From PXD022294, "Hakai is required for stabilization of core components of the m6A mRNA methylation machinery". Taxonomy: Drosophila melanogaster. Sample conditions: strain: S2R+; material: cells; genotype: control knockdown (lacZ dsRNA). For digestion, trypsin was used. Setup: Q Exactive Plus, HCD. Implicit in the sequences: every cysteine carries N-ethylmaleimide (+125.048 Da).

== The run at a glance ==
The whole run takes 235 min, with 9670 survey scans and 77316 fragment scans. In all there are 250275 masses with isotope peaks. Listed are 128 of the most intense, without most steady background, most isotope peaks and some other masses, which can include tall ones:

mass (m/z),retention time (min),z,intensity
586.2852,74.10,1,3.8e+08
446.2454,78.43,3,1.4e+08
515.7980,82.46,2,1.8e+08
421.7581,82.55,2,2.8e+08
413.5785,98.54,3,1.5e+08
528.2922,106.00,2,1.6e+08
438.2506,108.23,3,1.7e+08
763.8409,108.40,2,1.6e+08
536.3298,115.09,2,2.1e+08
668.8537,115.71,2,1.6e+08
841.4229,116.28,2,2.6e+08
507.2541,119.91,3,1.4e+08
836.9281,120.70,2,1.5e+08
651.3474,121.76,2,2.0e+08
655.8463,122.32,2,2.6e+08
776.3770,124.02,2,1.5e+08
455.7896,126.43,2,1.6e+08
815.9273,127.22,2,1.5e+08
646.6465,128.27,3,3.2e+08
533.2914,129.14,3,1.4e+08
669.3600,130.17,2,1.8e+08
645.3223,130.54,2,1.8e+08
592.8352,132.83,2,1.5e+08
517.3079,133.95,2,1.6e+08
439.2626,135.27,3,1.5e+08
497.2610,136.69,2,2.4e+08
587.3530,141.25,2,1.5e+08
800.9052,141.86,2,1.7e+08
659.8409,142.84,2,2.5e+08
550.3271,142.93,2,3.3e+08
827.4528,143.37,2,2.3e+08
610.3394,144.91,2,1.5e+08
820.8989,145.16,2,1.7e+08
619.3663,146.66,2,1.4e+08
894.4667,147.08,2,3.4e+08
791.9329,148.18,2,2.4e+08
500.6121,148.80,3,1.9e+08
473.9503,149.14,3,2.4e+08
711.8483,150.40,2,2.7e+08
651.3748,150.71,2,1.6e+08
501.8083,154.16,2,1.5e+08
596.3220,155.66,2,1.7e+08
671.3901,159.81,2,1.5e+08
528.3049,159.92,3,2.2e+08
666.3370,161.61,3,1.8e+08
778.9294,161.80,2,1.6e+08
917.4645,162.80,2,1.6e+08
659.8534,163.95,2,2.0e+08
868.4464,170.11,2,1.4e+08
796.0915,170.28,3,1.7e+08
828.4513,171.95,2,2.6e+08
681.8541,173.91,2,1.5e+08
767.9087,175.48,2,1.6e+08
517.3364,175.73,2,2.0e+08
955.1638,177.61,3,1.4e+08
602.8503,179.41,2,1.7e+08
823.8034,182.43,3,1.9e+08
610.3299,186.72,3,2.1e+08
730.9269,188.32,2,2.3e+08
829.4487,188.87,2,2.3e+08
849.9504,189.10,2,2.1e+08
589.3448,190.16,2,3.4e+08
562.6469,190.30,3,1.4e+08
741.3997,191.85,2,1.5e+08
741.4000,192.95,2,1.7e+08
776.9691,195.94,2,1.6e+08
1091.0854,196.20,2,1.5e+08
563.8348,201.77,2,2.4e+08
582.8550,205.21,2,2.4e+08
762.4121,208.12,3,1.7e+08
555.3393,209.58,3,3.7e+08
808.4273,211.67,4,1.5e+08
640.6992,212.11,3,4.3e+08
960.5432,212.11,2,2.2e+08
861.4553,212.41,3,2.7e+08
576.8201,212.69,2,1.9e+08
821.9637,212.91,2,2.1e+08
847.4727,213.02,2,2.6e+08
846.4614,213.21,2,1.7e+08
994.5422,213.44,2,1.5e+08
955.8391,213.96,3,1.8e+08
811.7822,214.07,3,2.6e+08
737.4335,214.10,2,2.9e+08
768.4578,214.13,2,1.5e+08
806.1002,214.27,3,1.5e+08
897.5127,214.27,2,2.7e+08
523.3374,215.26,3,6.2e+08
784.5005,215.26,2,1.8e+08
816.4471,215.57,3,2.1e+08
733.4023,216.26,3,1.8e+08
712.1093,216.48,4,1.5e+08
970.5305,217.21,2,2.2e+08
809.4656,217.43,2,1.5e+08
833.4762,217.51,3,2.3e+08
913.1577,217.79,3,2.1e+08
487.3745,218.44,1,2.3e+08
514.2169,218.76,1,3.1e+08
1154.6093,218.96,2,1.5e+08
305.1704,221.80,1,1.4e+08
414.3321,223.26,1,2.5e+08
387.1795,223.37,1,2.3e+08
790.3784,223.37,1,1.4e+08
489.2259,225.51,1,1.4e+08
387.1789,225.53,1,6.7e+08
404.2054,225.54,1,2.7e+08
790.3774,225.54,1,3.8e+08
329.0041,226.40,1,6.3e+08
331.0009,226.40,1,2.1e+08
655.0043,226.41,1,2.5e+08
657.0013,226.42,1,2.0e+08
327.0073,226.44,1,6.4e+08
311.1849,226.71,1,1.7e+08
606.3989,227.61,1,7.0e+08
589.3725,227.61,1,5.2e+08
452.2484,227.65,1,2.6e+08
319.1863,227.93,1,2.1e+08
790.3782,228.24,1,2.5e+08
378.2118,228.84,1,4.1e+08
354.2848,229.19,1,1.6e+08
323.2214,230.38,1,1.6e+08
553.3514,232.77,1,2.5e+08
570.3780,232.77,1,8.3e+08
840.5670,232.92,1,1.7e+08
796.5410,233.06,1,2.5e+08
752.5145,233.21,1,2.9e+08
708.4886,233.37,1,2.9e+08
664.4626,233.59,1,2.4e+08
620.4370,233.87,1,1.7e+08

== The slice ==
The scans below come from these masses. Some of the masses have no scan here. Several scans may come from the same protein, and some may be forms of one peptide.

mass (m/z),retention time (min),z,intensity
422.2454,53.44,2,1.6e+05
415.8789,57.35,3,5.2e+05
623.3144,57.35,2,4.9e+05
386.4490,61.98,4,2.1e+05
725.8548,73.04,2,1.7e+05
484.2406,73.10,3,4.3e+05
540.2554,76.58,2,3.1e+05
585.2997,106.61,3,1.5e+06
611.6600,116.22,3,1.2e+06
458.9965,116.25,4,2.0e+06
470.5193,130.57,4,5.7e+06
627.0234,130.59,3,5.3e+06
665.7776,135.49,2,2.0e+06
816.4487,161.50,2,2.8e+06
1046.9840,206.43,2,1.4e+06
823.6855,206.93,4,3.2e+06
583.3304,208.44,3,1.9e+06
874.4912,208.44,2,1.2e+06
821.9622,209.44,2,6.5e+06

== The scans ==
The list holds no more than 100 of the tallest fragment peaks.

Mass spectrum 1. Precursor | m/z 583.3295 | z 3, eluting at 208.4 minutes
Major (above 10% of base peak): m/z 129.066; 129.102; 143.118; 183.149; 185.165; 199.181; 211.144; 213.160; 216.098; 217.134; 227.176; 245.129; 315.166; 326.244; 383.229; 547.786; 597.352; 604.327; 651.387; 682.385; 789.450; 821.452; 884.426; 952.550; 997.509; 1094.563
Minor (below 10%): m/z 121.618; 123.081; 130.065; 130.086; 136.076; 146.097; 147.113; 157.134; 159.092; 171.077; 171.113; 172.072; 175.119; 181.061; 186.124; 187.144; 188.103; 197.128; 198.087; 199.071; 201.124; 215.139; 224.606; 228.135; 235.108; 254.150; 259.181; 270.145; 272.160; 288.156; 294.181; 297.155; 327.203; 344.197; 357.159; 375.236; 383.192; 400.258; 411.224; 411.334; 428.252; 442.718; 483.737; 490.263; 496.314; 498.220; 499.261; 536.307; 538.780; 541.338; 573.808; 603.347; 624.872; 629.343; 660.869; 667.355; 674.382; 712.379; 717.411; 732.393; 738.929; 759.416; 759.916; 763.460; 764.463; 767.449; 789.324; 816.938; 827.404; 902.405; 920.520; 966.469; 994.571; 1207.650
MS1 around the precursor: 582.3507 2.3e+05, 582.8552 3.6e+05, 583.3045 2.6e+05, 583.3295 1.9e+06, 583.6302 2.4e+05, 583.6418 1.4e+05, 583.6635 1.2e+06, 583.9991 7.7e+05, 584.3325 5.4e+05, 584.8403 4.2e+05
Top hit: TNVLLIPLGDDFRFK (prob. 99%)
Annotated peaks: {"y1": 147.113, "y2": 294.181, "y4": 597.352, "y5": 712.379, "y6": 827.404, "y7": 884.426, "y7^2": 442.718, "y8": 997.509, "y8^2": 499.261, "y9": 1094.563, "y9^2": 547.786, "y10": 1207.650, "y10^2": 604.327, "y11^2": 660.869, "y12^2": 717.411, "b2": 216.098, "b3": 315.166, "b4": 428.252, "b5": 541.338, "y1-18": 129.102, "y1-17": 130.086, "y3-17^2": 217.134, "y9-18^2": 538.780, "b2-18": 198.087, "b2-17": 199.071, "b3-18": 297.155, "b4-17": 411.224, "a2": 188.103, "a4": 400.258, "int LG-28": 143.118, "int LG": 171.113, "int IP-28": 183.149, "int VL-28": 185.165, "int LL-28": 199.181, "int IP": 211.144, "int VL": 213.160, "int LL": 227.176, "int VLL": 326.244, "int NVL": 327.203, "int PLGD": 383.192, "int PLGDD": 498.220}

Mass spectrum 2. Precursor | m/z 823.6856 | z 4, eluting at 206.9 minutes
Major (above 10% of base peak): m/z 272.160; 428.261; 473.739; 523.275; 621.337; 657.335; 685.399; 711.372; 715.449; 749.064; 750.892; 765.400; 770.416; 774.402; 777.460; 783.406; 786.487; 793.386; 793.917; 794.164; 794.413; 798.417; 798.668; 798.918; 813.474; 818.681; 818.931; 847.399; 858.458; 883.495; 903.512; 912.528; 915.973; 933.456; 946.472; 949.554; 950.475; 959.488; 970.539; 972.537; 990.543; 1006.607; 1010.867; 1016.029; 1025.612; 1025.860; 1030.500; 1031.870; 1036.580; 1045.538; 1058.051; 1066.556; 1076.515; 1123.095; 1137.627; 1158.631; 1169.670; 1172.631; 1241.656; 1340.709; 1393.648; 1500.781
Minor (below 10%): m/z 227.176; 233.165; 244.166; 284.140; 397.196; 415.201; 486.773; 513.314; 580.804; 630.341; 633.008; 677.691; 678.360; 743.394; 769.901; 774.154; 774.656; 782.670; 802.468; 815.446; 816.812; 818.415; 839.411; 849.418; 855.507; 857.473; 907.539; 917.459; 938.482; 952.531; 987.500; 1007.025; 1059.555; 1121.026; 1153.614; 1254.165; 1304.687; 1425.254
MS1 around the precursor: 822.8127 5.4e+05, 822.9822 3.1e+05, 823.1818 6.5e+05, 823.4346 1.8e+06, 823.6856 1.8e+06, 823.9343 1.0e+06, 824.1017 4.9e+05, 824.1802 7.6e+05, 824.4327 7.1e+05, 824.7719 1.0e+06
Top hit: VPPM[+15.9949]GLATYVLTISDSKPEHTSYASNLLLR picked at isotope +2 (prob. 95%)
Annotated peaks: {"y6": 715.449, "y7": 786.487, "y8": 949.554, "y9": 1036.580, "y10": 1137.627, "y13": 1500.781, "y13^2": 750.892, "y15^2": 858.458, "y16^2": 915.973, "y17^2": 959.488, "y18^2": 1016.029, "y18^3": 677.691, "y19^2": 1066.556, "y19^3": 711.372, "y20^2": 1123.095, "y20^3": 749.064, "y21^2": 1172.631, "y22^2": 1254.165, "y23^2": 1304.687, "y26^2": 1425.254, "y28^3": 1031.870, "y28^4": 774.154, "y29^4": 798.417, "b8": 783.406, "b9": 946.472, "b10": 1045.538, "b11": 1158.631, "y17-18^2": 950.475, "y18-18^2": 1007.025, "y19-17^2": 1058.051, "b8-18": 765.400, "b12-18": 1241.656, "prec-18^4": 818.681, "prec-17^4": 818.931, "int LL": 227.176, "int PM[+15.9949]GL": 415.201, "y28^4 M+1": 774.402, "y28^4 M+2": 774.656, "y29^4 M+1": 798.668, "y29^4 M+2": 798.918}

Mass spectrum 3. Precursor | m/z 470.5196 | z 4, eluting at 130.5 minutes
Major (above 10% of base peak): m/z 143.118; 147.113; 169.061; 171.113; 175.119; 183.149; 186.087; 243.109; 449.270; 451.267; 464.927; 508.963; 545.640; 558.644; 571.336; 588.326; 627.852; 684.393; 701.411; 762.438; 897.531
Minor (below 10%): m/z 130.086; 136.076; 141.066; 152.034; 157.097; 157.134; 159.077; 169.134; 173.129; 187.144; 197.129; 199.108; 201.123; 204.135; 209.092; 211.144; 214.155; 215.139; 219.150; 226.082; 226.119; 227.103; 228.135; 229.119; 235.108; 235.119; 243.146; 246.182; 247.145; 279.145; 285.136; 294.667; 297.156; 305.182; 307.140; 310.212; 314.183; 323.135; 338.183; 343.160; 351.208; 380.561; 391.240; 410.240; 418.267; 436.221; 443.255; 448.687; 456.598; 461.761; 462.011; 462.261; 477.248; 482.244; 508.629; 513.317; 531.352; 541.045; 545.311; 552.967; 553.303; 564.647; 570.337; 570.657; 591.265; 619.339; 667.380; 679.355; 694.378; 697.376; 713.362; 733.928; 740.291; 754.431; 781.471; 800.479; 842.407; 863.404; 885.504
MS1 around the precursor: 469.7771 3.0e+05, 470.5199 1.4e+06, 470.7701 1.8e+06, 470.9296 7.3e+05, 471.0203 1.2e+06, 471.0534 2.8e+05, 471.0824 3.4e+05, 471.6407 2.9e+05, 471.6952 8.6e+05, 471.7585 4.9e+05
Top hit: GLGQGVLDNKPVLHIYR (prob. 99%)
Annotated peaks: {"y1": 175.119, "y2": 338.183, "y3": 451.267, "y4": 588.326, "y4^2": 294.667, "y5": 701.411, "y5^2": 351.208, "y6": 800.479, "y7": 897.531, "y7^2": 449.270, "y8^2": 513.317, "y9^2": 570.337, "y9^3": 380.561, "y10^2": 627.852, "y11^2": 684.393, "y11^3": 456.598, "y12^2": 733.928, "y13^2": 762.438, "y13^3": 508.629, "b2": 171.113, "b3": 228.135, "y10-17^2": 619.339, "a2": 143.118, "int GV": 157.097, "int PV-28": 169.134, "int GQ": 186.087, "int PV": 197.129, "int LD-28": 201.123, "int LD": 229.119, "int GQG": 243.109, "int NK": 243.146, "int PVL": 310.212, "int LDN": 343.160, "imm Y": 136.076, "y13^3 M+1": 508.963}
Probable co-eluting peptide: QLFHPEQLITGK, 3+, precursor 470.93. Ions: y1 147.113, y2 204.135, y3 305.182, y4 418.267, y5 531.352, y8 885.504

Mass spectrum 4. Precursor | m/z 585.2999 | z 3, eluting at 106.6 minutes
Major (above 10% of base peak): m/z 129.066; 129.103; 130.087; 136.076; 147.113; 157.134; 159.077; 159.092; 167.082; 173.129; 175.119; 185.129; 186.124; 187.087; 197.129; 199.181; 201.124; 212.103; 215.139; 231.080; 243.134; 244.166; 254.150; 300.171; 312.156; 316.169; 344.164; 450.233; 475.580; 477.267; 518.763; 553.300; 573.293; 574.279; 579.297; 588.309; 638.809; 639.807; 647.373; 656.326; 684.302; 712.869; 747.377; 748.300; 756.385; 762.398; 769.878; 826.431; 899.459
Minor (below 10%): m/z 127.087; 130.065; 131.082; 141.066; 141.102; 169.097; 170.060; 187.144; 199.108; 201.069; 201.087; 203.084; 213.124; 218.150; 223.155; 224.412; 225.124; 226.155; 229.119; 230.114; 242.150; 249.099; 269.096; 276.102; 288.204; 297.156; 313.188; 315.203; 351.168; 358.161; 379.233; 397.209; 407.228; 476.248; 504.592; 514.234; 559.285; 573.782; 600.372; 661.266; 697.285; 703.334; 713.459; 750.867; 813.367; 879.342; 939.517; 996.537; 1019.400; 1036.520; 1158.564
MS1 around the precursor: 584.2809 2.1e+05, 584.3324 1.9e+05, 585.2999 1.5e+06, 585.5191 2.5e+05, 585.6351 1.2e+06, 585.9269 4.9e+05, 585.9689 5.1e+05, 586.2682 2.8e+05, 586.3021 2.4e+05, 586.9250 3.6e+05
Top hit: ELSLFQHHDGITGTAK (prob. 99%)
Annotated peaks: {"y1": 147.113, "y2": 218.150, "y5": 477.267, "y7": 647.373, "y8": 762.398, "y9": 899.459, "y9^2": 450.233, "y10": 1036.520, "y10^2": 518.763, "y12^2": 656.326, "y13^2": 712.869, "y13^3": 475.580, "y14^2": 756.385, "y14^3": 504.592, "b2": 243.134, "y1-18": 129.103, "y1-17": 130.087, "y2-17": 201.124, "y11-18^2": 573.782, "y11-17^2": 574.279, "y14-18^2": 747.377, "b2-18": 225.124, "b3-18": 312.156, "a2": 215.139, "prec-18^3": 579.297, "int GTA-18": 212.103, "int GTA": 230.114, "int SLFQ": 476.248}

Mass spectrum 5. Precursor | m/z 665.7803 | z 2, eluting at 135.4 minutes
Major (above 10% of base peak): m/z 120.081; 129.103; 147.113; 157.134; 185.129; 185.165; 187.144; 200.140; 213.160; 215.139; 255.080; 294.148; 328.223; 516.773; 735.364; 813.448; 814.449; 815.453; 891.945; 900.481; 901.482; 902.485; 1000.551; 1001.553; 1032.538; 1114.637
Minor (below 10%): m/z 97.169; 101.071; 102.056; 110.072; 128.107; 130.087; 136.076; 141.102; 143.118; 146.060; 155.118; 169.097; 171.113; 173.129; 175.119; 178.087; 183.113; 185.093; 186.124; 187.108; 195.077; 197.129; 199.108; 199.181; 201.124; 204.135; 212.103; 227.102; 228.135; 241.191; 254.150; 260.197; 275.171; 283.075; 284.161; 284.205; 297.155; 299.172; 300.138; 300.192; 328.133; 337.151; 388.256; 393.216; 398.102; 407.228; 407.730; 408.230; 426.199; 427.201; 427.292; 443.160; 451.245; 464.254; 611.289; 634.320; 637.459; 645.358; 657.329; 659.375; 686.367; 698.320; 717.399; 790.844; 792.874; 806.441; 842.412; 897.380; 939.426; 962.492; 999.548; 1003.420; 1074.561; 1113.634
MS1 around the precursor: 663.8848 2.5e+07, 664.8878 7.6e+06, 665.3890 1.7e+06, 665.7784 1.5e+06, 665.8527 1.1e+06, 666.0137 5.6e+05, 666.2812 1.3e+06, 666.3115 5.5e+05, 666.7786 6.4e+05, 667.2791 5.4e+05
Top hit: no peptide assigned

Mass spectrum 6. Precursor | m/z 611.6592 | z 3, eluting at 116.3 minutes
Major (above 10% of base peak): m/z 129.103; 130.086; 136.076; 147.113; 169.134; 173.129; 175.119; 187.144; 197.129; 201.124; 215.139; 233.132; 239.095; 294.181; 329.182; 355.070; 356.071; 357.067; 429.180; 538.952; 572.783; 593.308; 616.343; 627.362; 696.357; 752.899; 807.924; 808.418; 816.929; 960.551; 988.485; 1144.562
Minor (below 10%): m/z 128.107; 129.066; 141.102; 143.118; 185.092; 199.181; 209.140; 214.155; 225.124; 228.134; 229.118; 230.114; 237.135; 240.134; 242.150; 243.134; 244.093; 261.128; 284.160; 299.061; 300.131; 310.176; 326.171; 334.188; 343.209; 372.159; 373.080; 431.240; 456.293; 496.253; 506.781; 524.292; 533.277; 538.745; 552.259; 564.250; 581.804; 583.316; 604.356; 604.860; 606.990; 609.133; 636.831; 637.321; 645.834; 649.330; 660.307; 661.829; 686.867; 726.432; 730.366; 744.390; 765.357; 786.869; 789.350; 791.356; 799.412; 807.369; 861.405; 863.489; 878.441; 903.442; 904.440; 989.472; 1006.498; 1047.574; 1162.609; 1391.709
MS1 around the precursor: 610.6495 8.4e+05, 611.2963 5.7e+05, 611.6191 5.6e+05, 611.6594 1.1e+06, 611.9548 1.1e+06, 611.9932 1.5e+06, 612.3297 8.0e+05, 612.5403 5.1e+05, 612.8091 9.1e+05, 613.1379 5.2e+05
Top hit: SIQLTQDSPHVPVHFK (prob. 99%)
Annotated peaks: {"y1": 147.113, "y2": 294.181, "y3": 431.240, "y5": 627.362, "y6": 726.432, "y7": 863.489, "y8": 960.551, "y9": 1047.574, "y9^2": 524.292, "y10": 1162.609, "y10^2": 581.804, "y11^2": 645.834, "y12": 1391.709, "y12^2": 696.357, "y13^2": 752.899, "y14^2": 816.929, "b2": 201.124, "b3": 329.182, "y1-18": 129.103, "y1-17": 130.086, "y11-18^2": 636.831, "y11-17^2": 637.321, "y13-17^2": 744.390, "y14-18^2": 807.924, "y14-17^2": 808.418, "a2": 173.129, "int VP-28": 169.134, "int SP": 185.092, "int LT-28": 187.144, "int VP": 197.129, "int HV-28": 209.140, "int IQ-28": 214.155, "int LT": 215.139, "int TQ": 230.114, "int HV": 237.135, "int IQ": 242.150, "int QD": 244.093, "int PHV": 334.188}

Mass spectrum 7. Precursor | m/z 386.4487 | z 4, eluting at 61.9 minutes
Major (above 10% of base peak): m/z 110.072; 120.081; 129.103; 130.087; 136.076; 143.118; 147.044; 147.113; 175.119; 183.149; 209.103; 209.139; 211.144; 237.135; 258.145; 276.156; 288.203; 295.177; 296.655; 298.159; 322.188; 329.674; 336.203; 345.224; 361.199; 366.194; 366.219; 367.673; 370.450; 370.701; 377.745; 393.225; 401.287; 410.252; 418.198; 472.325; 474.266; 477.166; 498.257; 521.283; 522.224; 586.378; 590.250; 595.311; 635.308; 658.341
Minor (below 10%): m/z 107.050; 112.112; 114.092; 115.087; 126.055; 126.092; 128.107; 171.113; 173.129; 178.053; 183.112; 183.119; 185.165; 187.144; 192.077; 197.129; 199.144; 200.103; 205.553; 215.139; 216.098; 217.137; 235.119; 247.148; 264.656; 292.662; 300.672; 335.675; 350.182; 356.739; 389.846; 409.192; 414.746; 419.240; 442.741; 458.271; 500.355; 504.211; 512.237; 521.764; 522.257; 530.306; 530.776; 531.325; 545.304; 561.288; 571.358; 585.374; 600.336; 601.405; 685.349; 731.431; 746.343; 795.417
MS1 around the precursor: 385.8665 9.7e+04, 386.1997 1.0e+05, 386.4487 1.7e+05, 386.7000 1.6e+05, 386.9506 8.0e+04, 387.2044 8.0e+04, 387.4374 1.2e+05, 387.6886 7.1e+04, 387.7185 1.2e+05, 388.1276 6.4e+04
Top hit: HVVM[+15.9949]HNTLPHWR (prob. 99%)
Annotated peaks: {"y1": 175.119, "y2": 361.199, "y3": 498.257, "y4": 595.311, "y4^2": 298.159, "y8^2": 530.776, "b2": 237.135, "b3": 336.203, "b6^2": 367.673, "b7^2": 418.198, "y8-17^2": 522.257, "b4-64": 419.240, "b7-18^2": 409.192, "a2": 209.139, "prec-64^4": 370.450, "imm H": 110.072, "prec-64^4 M+1": 370.701}

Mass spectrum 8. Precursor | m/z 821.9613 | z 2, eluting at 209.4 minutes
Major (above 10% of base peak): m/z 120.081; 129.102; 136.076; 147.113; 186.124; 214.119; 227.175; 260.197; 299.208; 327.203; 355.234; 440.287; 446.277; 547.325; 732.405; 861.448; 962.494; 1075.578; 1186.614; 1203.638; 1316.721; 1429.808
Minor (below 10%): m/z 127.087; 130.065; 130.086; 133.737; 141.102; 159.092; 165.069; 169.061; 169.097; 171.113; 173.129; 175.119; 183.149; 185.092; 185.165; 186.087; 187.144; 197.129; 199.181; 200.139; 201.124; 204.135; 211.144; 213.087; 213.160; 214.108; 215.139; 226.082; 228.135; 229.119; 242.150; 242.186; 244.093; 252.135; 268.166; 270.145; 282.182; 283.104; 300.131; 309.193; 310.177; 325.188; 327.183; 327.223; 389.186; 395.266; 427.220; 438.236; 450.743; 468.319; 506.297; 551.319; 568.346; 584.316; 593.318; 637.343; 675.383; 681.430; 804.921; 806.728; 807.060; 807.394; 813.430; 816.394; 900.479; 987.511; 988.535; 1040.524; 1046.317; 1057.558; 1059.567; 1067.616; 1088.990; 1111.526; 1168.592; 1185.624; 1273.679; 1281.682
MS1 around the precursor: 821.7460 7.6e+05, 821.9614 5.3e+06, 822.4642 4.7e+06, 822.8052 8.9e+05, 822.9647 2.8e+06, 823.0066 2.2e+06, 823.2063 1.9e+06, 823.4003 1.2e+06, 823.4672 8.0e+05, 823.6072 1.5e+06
Top hit: NVLLQLTEGQTWLK (prob. 99%)
Annotated peaks: {"y1": 147.113, "y2": 260.197, "y3": 446.277, "y4": 547.325, "y5": 675.383, "y6": 732.405, "y7": 861.448, "y8": 962.494, "y9": 1075.578, "y10": 1203.638, "y11": 1316.721, "y12": 1429.808, "b2": 214.119, "b3": 327.203, "b4": 440.287, "b5": 568.346, "b6": 681.430, "y1-18": 129.102, "y1-17": 130.086, "y2-18": 242.186, "y10-18": 1185.624, "y10-17": 1186.614, "y10-18^2": 593.318, "b3-18": 309.193, "b3-17": 310.177, "b5-17": 551.319, "a2": 186.124, "a3": 299.208, "int VL-28": 185.165, "int GQ": 186.087, "int LT-28": 187.144, "int LT-18": 197.129, "int LL-28": 199.181, "int VL": 213.160, "int LT": 215.139, "int LL": 227.175, "int LQ": 242.150, "int LLQ": 355.234, "int LLQL": 468.319, "imm W": 159.092}

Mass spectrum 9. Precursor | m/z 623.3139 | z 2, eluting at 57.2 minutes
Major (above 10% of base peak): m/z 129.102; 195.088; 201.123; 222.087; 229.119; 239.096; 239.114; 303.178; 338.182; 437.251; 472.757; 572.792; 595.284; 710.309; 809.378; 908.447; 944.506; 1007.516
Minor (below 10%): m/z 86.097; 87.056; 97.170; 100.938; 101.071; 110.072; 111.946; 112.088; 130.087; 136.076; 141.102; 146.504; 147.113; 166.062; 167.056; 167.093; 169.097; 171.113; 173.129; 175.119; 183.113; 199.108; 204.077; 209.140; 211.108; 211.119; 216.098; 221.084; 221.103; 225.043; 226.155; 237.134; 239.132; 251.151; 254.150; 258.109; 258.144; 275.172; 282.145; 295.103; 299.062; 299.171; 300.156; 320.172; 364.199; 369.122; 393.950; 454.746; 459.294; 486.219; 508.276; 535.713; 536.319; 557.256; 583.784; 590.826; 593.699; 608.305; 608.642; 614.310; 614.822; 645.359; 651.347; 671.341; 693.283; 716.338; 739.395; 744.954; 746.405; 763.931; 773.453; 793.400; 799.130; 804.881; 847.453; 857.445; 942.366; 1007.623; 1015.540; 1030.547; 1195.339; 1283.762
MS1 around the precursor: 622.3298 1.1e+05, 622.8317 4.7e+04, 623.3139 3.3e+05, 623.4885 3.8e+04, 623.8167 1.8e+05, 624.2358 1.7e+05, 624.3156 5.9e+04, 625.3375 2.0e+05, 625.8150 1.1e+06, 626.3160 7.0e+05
Top hit: THVVVDYEQR (prob. 99%)
Annotated peaks: {"y1": 175.119, "y2": 303.178, "y4": 595.284, "y5": 710.309, "y6": 809.378, "y7": 908.447, "y8": 1007.516, "y9^2": 572.792, "b2": 239.114, "b3": 338.182, "b4": 437.251, "b5": 536.319, "b6": 651.347, "y5-17": 693.283, "b2-18": 221.103, "b3-18": 320.172, "a2": 211.119, "prec-18^2": 614.310, "int HV-28": 209.140, "int HV": 237.134, "int EQ": 258.109, "imm Q": 101.071, "imm H": 110.072, "imm R-17": 112.088, "imm Y": 136.076}

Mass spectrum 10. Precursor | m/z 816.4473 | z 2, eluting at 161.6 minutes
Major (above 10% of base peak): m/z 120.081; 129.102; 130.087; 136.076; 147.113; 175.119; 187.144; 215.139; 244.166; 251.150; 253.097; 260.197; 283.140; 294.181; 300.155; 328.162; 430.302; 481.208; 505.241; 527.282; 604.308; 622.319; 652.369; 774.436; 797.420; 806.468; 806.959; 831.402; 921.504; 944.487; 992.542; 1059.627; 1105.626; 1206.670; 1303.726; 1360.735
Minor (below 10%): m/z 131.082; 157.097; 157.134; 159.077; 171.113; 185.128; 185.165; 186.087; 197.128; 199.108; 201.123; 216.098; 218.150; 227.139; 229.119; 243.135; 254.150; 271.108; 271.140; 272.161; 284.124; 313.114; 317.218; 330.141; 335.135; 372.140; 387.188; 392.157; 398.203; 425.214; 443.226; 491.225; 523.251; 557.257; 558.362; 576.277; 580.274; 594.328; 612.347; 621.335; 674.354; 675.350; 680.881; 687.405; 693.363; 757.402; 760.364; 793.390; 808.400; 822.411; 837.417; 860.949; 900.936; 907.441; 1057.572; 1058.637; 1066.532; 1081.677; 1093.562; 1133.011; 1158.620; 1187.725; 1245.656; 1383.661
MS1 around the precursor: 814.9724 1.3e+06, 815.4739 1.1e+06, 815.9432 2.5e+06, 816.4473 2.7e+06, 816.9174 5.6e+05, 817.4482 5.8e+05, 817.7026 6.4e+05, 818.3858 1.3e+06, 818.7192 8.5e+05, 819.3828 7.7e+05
Top hit: VGNGPTLAFSEQGLLK picked at isotope +1 (prob. 99%)
Annotated peaks: {"y1": 147.113, "y2": 260.197, "y4": 430.302, "y5": 558.362, "y6": 687.405, "y7": 774.436, "y8": 921.504, "y9": 992.542, "y10": 1105.626, "y11": 1206.670, "y12": 1303.726, "y12^2": 652.369, "y13^2": 680.881, "b2": 157.097, "b3": 271.140, "b4": 328.162, "b5": 425.214, "b10": 944.487, "y1-17": 130.087, "b7-18": 621.335, "b7-17": 622.319, "b8-17": 693.363, "a2": 129.102, "int LA-28": 157.134, "int GL": 171.113, "int LA": 185.128, "int QG": 186.087, "int TL-28": 187.144, "int TL-18": 197.128, "int PT": 199.108, "int TL": 215.139, "imm F": 120.081}

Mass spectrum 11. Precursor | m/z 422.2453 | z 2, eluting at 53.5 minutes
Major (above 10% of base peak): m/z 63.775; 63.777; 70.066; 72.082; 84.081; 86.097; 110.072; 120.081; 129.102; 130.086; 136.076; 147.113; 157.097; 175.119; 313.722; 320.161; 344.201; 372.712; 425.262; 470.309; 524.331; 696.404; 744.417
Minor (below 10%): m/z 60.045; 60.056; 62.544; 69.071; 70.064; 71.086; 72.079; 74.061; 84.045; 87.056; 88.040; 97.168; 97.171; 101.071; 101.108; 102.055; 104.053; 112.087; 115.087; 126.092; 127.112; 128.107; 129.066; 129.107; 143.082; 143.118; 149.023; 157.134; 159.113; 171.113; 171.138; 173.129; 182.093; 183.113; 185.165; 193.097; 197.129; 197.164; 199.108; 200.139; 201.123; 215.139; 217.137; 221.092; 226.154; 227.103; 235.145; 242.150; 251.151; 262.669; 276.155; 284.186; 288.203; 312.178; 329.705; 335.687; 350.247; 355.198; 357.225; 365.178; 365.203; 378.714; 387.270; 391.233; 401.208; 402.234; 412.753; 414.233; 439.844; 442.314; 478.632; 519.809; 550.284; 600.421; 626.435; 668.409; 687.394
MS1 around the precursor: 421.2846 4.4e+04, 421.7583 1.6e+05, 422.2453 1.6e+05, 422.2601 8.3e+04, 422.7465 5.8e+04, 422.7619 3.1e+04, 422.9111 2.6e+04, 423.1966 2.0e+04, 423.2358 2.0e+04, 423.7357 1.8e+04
Top hit: VGYVLHR (prob. 99%)
Annotated peaks: {"y1": 175.119, "y2": 312.178, "y3": 425.262, "y4": 524.331, "y4^2": 262.669, "y5": 687.394, "y5^2": 344.201, "y6": 744.417, "y6^2": 372.712, "b2": 157.097, "b3": 320.161, "y5-17^2": 335.687, "a2": 129.102, "int GY-28": 193.097, "int GY": 221.092, "int LH": 251.151, "imm V": 72.082, "imm L/I": 86.097, "imm H": 110.072, "imm R-17": 112.087, "imm Y": 136.076}

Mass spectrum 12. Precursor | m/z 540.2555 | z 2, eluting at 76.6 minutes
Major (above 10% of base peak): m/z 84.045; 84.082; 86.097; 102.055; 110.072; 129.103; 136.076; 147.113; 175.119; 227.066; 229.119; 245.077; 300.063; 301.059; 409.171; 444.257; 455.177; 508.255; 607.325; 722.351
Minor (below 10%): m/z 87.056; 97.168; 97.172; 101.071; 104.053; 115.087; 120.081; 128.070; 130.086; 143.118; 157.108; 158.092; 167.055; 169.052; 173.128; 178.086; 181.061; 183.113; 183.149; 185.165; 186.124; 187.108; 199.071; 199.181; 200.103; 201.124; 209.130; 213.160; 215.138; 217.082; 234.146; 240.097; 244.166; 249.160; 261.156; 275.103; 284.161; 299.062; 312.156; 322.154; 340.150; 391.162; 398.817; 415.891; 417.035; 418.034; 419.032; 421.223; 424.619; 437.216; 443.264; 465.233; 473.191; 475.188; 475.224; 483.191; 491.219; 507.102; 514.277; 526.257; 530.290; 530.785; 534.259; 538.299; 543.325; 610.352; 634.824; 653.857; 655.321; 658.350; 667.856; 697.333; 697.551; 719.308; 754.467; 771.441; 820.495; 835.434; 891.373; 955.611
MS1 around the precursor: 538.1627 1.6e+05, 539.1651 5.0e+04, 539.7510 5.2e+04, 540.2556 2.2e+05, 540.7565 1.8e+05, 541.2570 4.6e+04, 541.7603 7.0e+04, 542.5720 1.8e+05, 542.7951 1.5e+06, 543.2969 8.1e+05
Top hit: EDLDVSVM[+15.9949]R (prob. 99%)
Annotated peaks: {"y1": 175.119, "y2": 322.154, "y3": 421.223, "y4": 508.255, "y5": 607.325, "y6": 722.351, "y7": 835.434, "b2": 245.077, "b4": 473.191, "y1-18": 157.108, "y1-17": 158.092, "y4-64": 444.257, "y5-64": 543.325, "y6-64": 658.350, "y7-64": 771.441, "b2-18": 227.066, "b3-18": 340.150, "b4-18": 455.177, "a1": 102.055, "a2": 217.082, "imm E-18": 84.045, "imm L/I": 86.097, "imm M": 104.053}

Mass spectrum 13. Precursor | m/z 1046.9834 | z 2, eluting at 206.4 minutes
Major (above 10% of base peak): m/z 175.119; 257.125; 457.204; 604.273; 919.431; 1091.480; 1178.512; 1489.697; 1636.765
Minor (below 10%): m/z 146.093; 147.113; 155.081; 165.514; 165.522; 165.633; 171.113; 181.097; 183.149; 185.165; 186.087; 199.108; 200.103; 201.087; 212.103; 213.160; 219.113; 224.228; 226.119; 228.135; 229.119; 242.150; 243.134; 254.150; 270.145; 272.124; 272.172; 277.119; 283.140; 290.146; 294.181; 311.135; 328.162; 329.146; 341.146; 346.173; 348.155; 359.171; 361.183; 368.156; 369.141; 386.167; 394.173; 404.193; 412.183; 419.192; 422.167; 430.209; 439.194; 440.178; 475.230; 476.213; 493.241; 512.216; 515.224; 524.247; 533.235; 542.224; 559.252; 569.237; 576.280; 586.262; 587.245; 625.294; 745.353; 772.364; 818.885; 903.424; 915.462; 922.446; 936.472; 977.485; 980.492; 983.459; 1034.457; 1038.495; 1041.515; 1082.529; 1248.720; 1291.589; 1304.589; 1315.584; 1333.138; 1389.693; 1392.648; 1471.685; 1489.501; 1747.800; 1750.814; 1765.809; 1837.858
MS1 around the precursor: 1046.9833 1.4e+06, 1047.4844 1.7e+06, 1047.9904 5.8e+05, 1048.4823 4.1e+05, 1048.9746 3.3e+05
Top hit: AGQAEFPTLSGDFFTYADR (prob. 99%)
Annotated peaks: {"y1": 175.119, "y2": 290.146, "y3": 361.183, "y4": 524.247, "y5": 625.294, "y6": 772.364, "y7": 919.431, "y8": 1034.457, "y9": 1091.480, "y10": 1178.512, "y11": 1291.589, "y12": 1392.648, "y13": 1489.697, "y13^2": 745.353, "y14": 1636.765, "y14^2": 818.885, "y15": 1765.809, "b3": 257.125, "b4": 328.162, "b5": 457.204, "b6": 604.273, "b9": 915.462, "y13-18": 1471.685, "y15-18": 1747.800, "b4-17": 311.135, "b5-18": 439.194, "b5-17": 440.178, "b6-18": 586.262, "b6-17": 587.245, "b13-17": 1304.589, "a6": 576.280, "int PT-28": 171.113, "int PT-18": 181.097, "int GQ": 186.087, "int PT": 199.108, "int QA": 200.103, "int AE": 201.087, "int EF": 277.119, "int QAE": 329.146, "int AEF": 348.155, "int GQAE": 386.167, "int QAEF": 476.213, "int FFTY": 559.252}

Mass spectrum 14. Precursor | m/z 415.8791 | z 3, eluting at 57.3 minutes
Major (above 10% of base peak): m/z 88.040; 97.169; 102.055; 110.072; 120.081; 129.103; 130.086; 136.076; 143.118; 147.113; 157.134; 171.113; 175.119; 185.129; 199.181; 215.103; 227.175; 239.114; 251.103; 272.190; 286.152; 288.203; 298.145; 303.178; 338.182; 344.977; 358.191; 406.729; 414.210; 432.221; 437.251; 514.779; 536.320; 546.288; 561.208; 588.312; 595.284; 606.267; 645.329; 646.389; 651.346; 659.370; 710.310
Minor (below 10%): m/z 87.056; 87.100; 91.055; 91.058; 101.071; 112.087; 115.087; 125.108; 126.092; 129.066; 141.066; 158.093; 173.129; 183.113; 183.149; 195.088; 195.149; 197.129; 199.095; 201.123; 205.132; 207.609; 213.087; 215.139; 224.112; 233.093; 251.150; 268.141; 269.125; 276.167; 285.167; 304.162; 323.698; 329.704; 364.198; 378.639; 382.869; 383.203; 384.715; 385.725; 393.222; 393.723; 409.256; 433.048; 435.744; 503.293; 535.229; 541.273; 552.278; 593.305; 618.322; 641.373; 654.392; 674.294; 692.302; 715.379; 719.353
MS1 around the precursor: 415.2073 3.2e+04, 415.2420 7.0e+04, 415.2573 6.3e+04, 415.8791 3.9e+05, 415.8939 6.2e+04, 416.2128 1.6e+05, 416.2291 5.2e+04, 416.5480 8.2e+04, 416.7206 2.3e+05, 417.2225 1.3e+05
Same neutral mass as scan 9, at another charge and at about the same time. Recurring here: scan 9's b3, b4, b5, b6, y1, y2, y4 and y5.
Top hit: THVVVDYEQR (prob. 99%)
Annotated peaks: {"y1": 175.119, "y2": 303.178, "y3": 432.221, "y4": 595.284, "y4^2": 298.145, "y5": 710.310, "b2": 239.114, "b3": 338.182, "b4": 437.251, "b5": 536.320, "b6": 651.346, "y1-17": 158.093, "y2-18": 285.167, "y2-17": 286.152, "y3-18": 414.210, "y3-18^2": 207.609, "y5-18": 692.302, "a4": 409.256, "int VD": 215.103, "imm D": 88.040, "imm Q": 101.071, "imm E": 102.055, "imm H": 110.072, "imm R-17": 112.087, "imm Y": 136.076}

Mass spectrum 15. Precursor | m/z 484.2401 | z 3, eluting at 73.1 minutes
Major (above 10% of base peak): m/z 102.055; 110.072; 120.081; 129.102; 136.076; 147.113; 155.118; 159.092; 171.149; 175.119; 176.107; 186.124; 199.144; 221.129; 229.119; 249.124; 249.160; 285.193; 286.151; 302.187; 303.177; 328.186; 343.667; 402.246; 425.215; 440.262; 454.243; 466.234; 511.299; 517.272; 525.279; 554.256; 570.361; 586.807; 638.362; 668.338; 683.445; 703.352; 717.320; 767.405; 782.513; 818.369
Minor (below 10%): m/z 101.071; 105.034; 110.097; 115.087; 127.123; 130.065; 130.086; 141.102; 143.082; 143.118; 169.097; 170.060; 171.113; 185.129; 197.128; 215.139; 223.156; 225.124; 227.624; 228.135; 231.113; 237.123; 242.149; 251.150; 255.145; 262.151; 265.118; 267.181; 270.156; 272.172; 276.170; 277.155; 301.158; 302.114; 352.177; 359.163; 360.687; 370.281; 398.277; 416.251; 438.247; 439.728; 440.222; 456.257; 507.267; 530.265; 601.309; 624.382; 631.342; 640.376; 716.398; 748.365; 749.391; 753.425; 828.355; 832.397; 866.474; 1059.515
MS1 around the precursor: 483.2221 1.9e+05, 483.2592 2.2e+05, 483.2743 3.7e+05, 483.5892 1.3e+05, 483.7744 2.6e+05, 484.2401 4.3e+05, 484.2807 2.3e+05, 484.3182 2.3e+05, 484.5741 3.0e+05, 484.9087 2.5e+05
Top hit: FKQNTEWDVQR (prob. 99%)
Annotated peaks: {"y1": 175.119, "y2": 303.177, "y3": 402.246, "y4": 517.272, "y5": 703.352, "y5^2": 352.177, "y6": 832.397, "b2": 276.170, "b6": 748.365, "y2-17": 286.151, "y5-17^2": 343.667, "b5-18": 601.309, "b5-18^2": 301.158, "imm Q": 101.071, "imm E": 102.055, "imm F": 120.081, "imm W": 159.092}

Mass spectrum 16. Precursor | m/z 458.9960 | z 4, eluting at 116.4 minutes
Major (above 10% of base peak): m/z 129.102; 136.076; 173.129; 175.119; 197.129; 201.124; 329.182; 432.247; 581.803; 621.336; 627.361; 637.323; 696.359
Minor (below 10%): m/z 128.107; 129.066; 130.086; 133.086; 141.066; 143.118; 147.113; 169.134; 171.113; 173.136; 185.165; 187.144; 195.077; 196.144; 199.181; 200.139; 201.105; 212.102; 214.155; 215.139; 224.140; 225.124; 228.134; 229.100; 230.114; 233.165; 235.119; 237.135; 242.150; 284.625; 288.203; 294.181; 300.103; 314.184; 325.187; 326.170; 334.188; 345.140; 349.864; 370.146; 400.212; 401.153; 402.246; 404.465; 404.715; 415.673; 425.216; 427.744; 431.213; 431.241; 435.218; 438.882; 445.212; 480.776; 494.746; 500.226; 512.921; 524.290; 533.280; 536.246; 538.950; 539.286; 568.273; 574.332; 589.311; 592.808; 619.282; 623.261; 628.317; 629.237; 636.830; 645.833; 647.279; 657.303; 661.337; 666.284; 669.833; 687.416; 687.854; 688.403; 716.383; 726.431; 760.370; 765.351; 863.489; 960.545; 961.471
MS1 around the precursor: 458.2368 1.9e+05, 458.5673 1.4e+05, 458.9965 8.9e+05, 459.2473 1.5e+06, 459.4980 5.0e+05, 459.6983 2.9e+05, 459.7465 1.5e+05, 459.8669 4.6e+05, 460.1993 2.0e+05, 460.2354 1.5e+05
Same neutral mass as scan 6, at another charge and at about the same time. The peaks in common include that scan's y5, y6, y7, y8, y9^2, y10^2, y11^2 and y12^2.
Top hit: SIQLTQDSPHVPVHFK (prob. 99%)
Annotated peaks: {"y1": 147.113, "y2": 294.181, "y3": 431.241, "y5": 627.361, "y5^2": 314.184, "y6": 726.431, "y7": 863.489, "y7^2": 432.247, "y8": 960.545, "y8^2": 480.776, "y9^2": 524.290, "y9^3": 349.864, "y10^2": 581.803, "y11^2": 645.833, "y12^2": 696.359, "b2": 201.124, "b3": 329.182, "y1-18": 129.102, "y1-17": 130.086, "y11-18^2": 636.830, "y11-17^2": 637.323, "a2": 173.129, "int VP-28": 169.134, "int LT-28": 187.144, "int VP": 197.129, "int TQ-18": 212.102, "int IQ-28": 214.155, "int LT": 215.139, "int TQ": 230.114, "int PH": 235.119, "int HV": 237.135, "int IQ": 242.150, "int PHV": 334.188, "int TQD": 345.140}

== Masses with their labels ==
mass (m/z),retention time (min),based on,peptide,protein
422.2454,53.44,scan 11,VGYVLHR,alpha-Man-IIa
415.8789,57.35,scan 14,THVVVDYEQR,alpha-Man-IIa
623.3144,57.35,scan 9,THVVVDYEQR,alpha-Man-IIa
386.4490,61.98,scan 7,HVVM[+15.9949]HNTLPHWR,alpha-Man-IIa
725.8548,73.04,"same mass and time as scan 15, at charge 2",FKQNTEWDVQR,alpha-Man-IIa
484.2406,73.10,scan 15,FKQNTEWDVQR,alpha-Man-IIa
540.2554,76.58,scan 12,EDLDVSVM[+15.9949]R,alpha-Man-IIa
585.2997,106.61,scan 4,ELSLFQHHDGITGTAK,alpha-Man-IIa
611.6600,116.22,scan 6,SIQLTQDSPHVPVHFK,alpha-Man-IIa
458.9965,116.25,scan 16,SIQLTQDSPHVPVHFK,alpha-Man-IIa
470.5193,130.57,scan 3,GLGQGVLDNKPVLHIYR,alpha-Man-IIa
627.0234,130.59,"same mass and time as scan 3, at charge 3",GLGQGVLDNKPVLHIYR,alpha-Man-IIa
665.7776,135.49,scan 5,no label,-
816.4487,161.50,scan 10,VGNGPTLAFSEQGLLK picked at isotope +1,alpha-Man-IIa
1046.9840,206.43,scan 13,AGQAEFPTLSGDFFTYADR,alpha-Man-IIa
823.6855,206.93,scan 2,VPPM[+15.9949]GLATYVLTISDSKPEHTSYASNLLLR picked at isotope +2,alpha-Man-IIa
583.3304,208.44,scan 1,TNVLLIPLGDDFRFK,alpha-Man-IIa
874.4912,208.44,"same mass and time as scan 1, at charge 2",TNVLLIPLGDDFRFK,alpha-Man-IIa
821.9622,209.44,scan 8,NVLLQLTEGQTWLK,alpha-Man-IIa

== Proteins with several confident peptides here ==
- Scans 1, 2, 3, 4, 6, 7, 8, 9, 10, 11, 12, 13, 14, 15 and 16: 13 peptides of Alpha-mannosidase 2 (alpha-Man-IIa, Q24451). These scans cover residues 240-253, 394-417, 455-473, 527-552, 617-628, 687-716, 743-774, 940-956, 1018-1026 and 1038-1044 of its 1108 residues.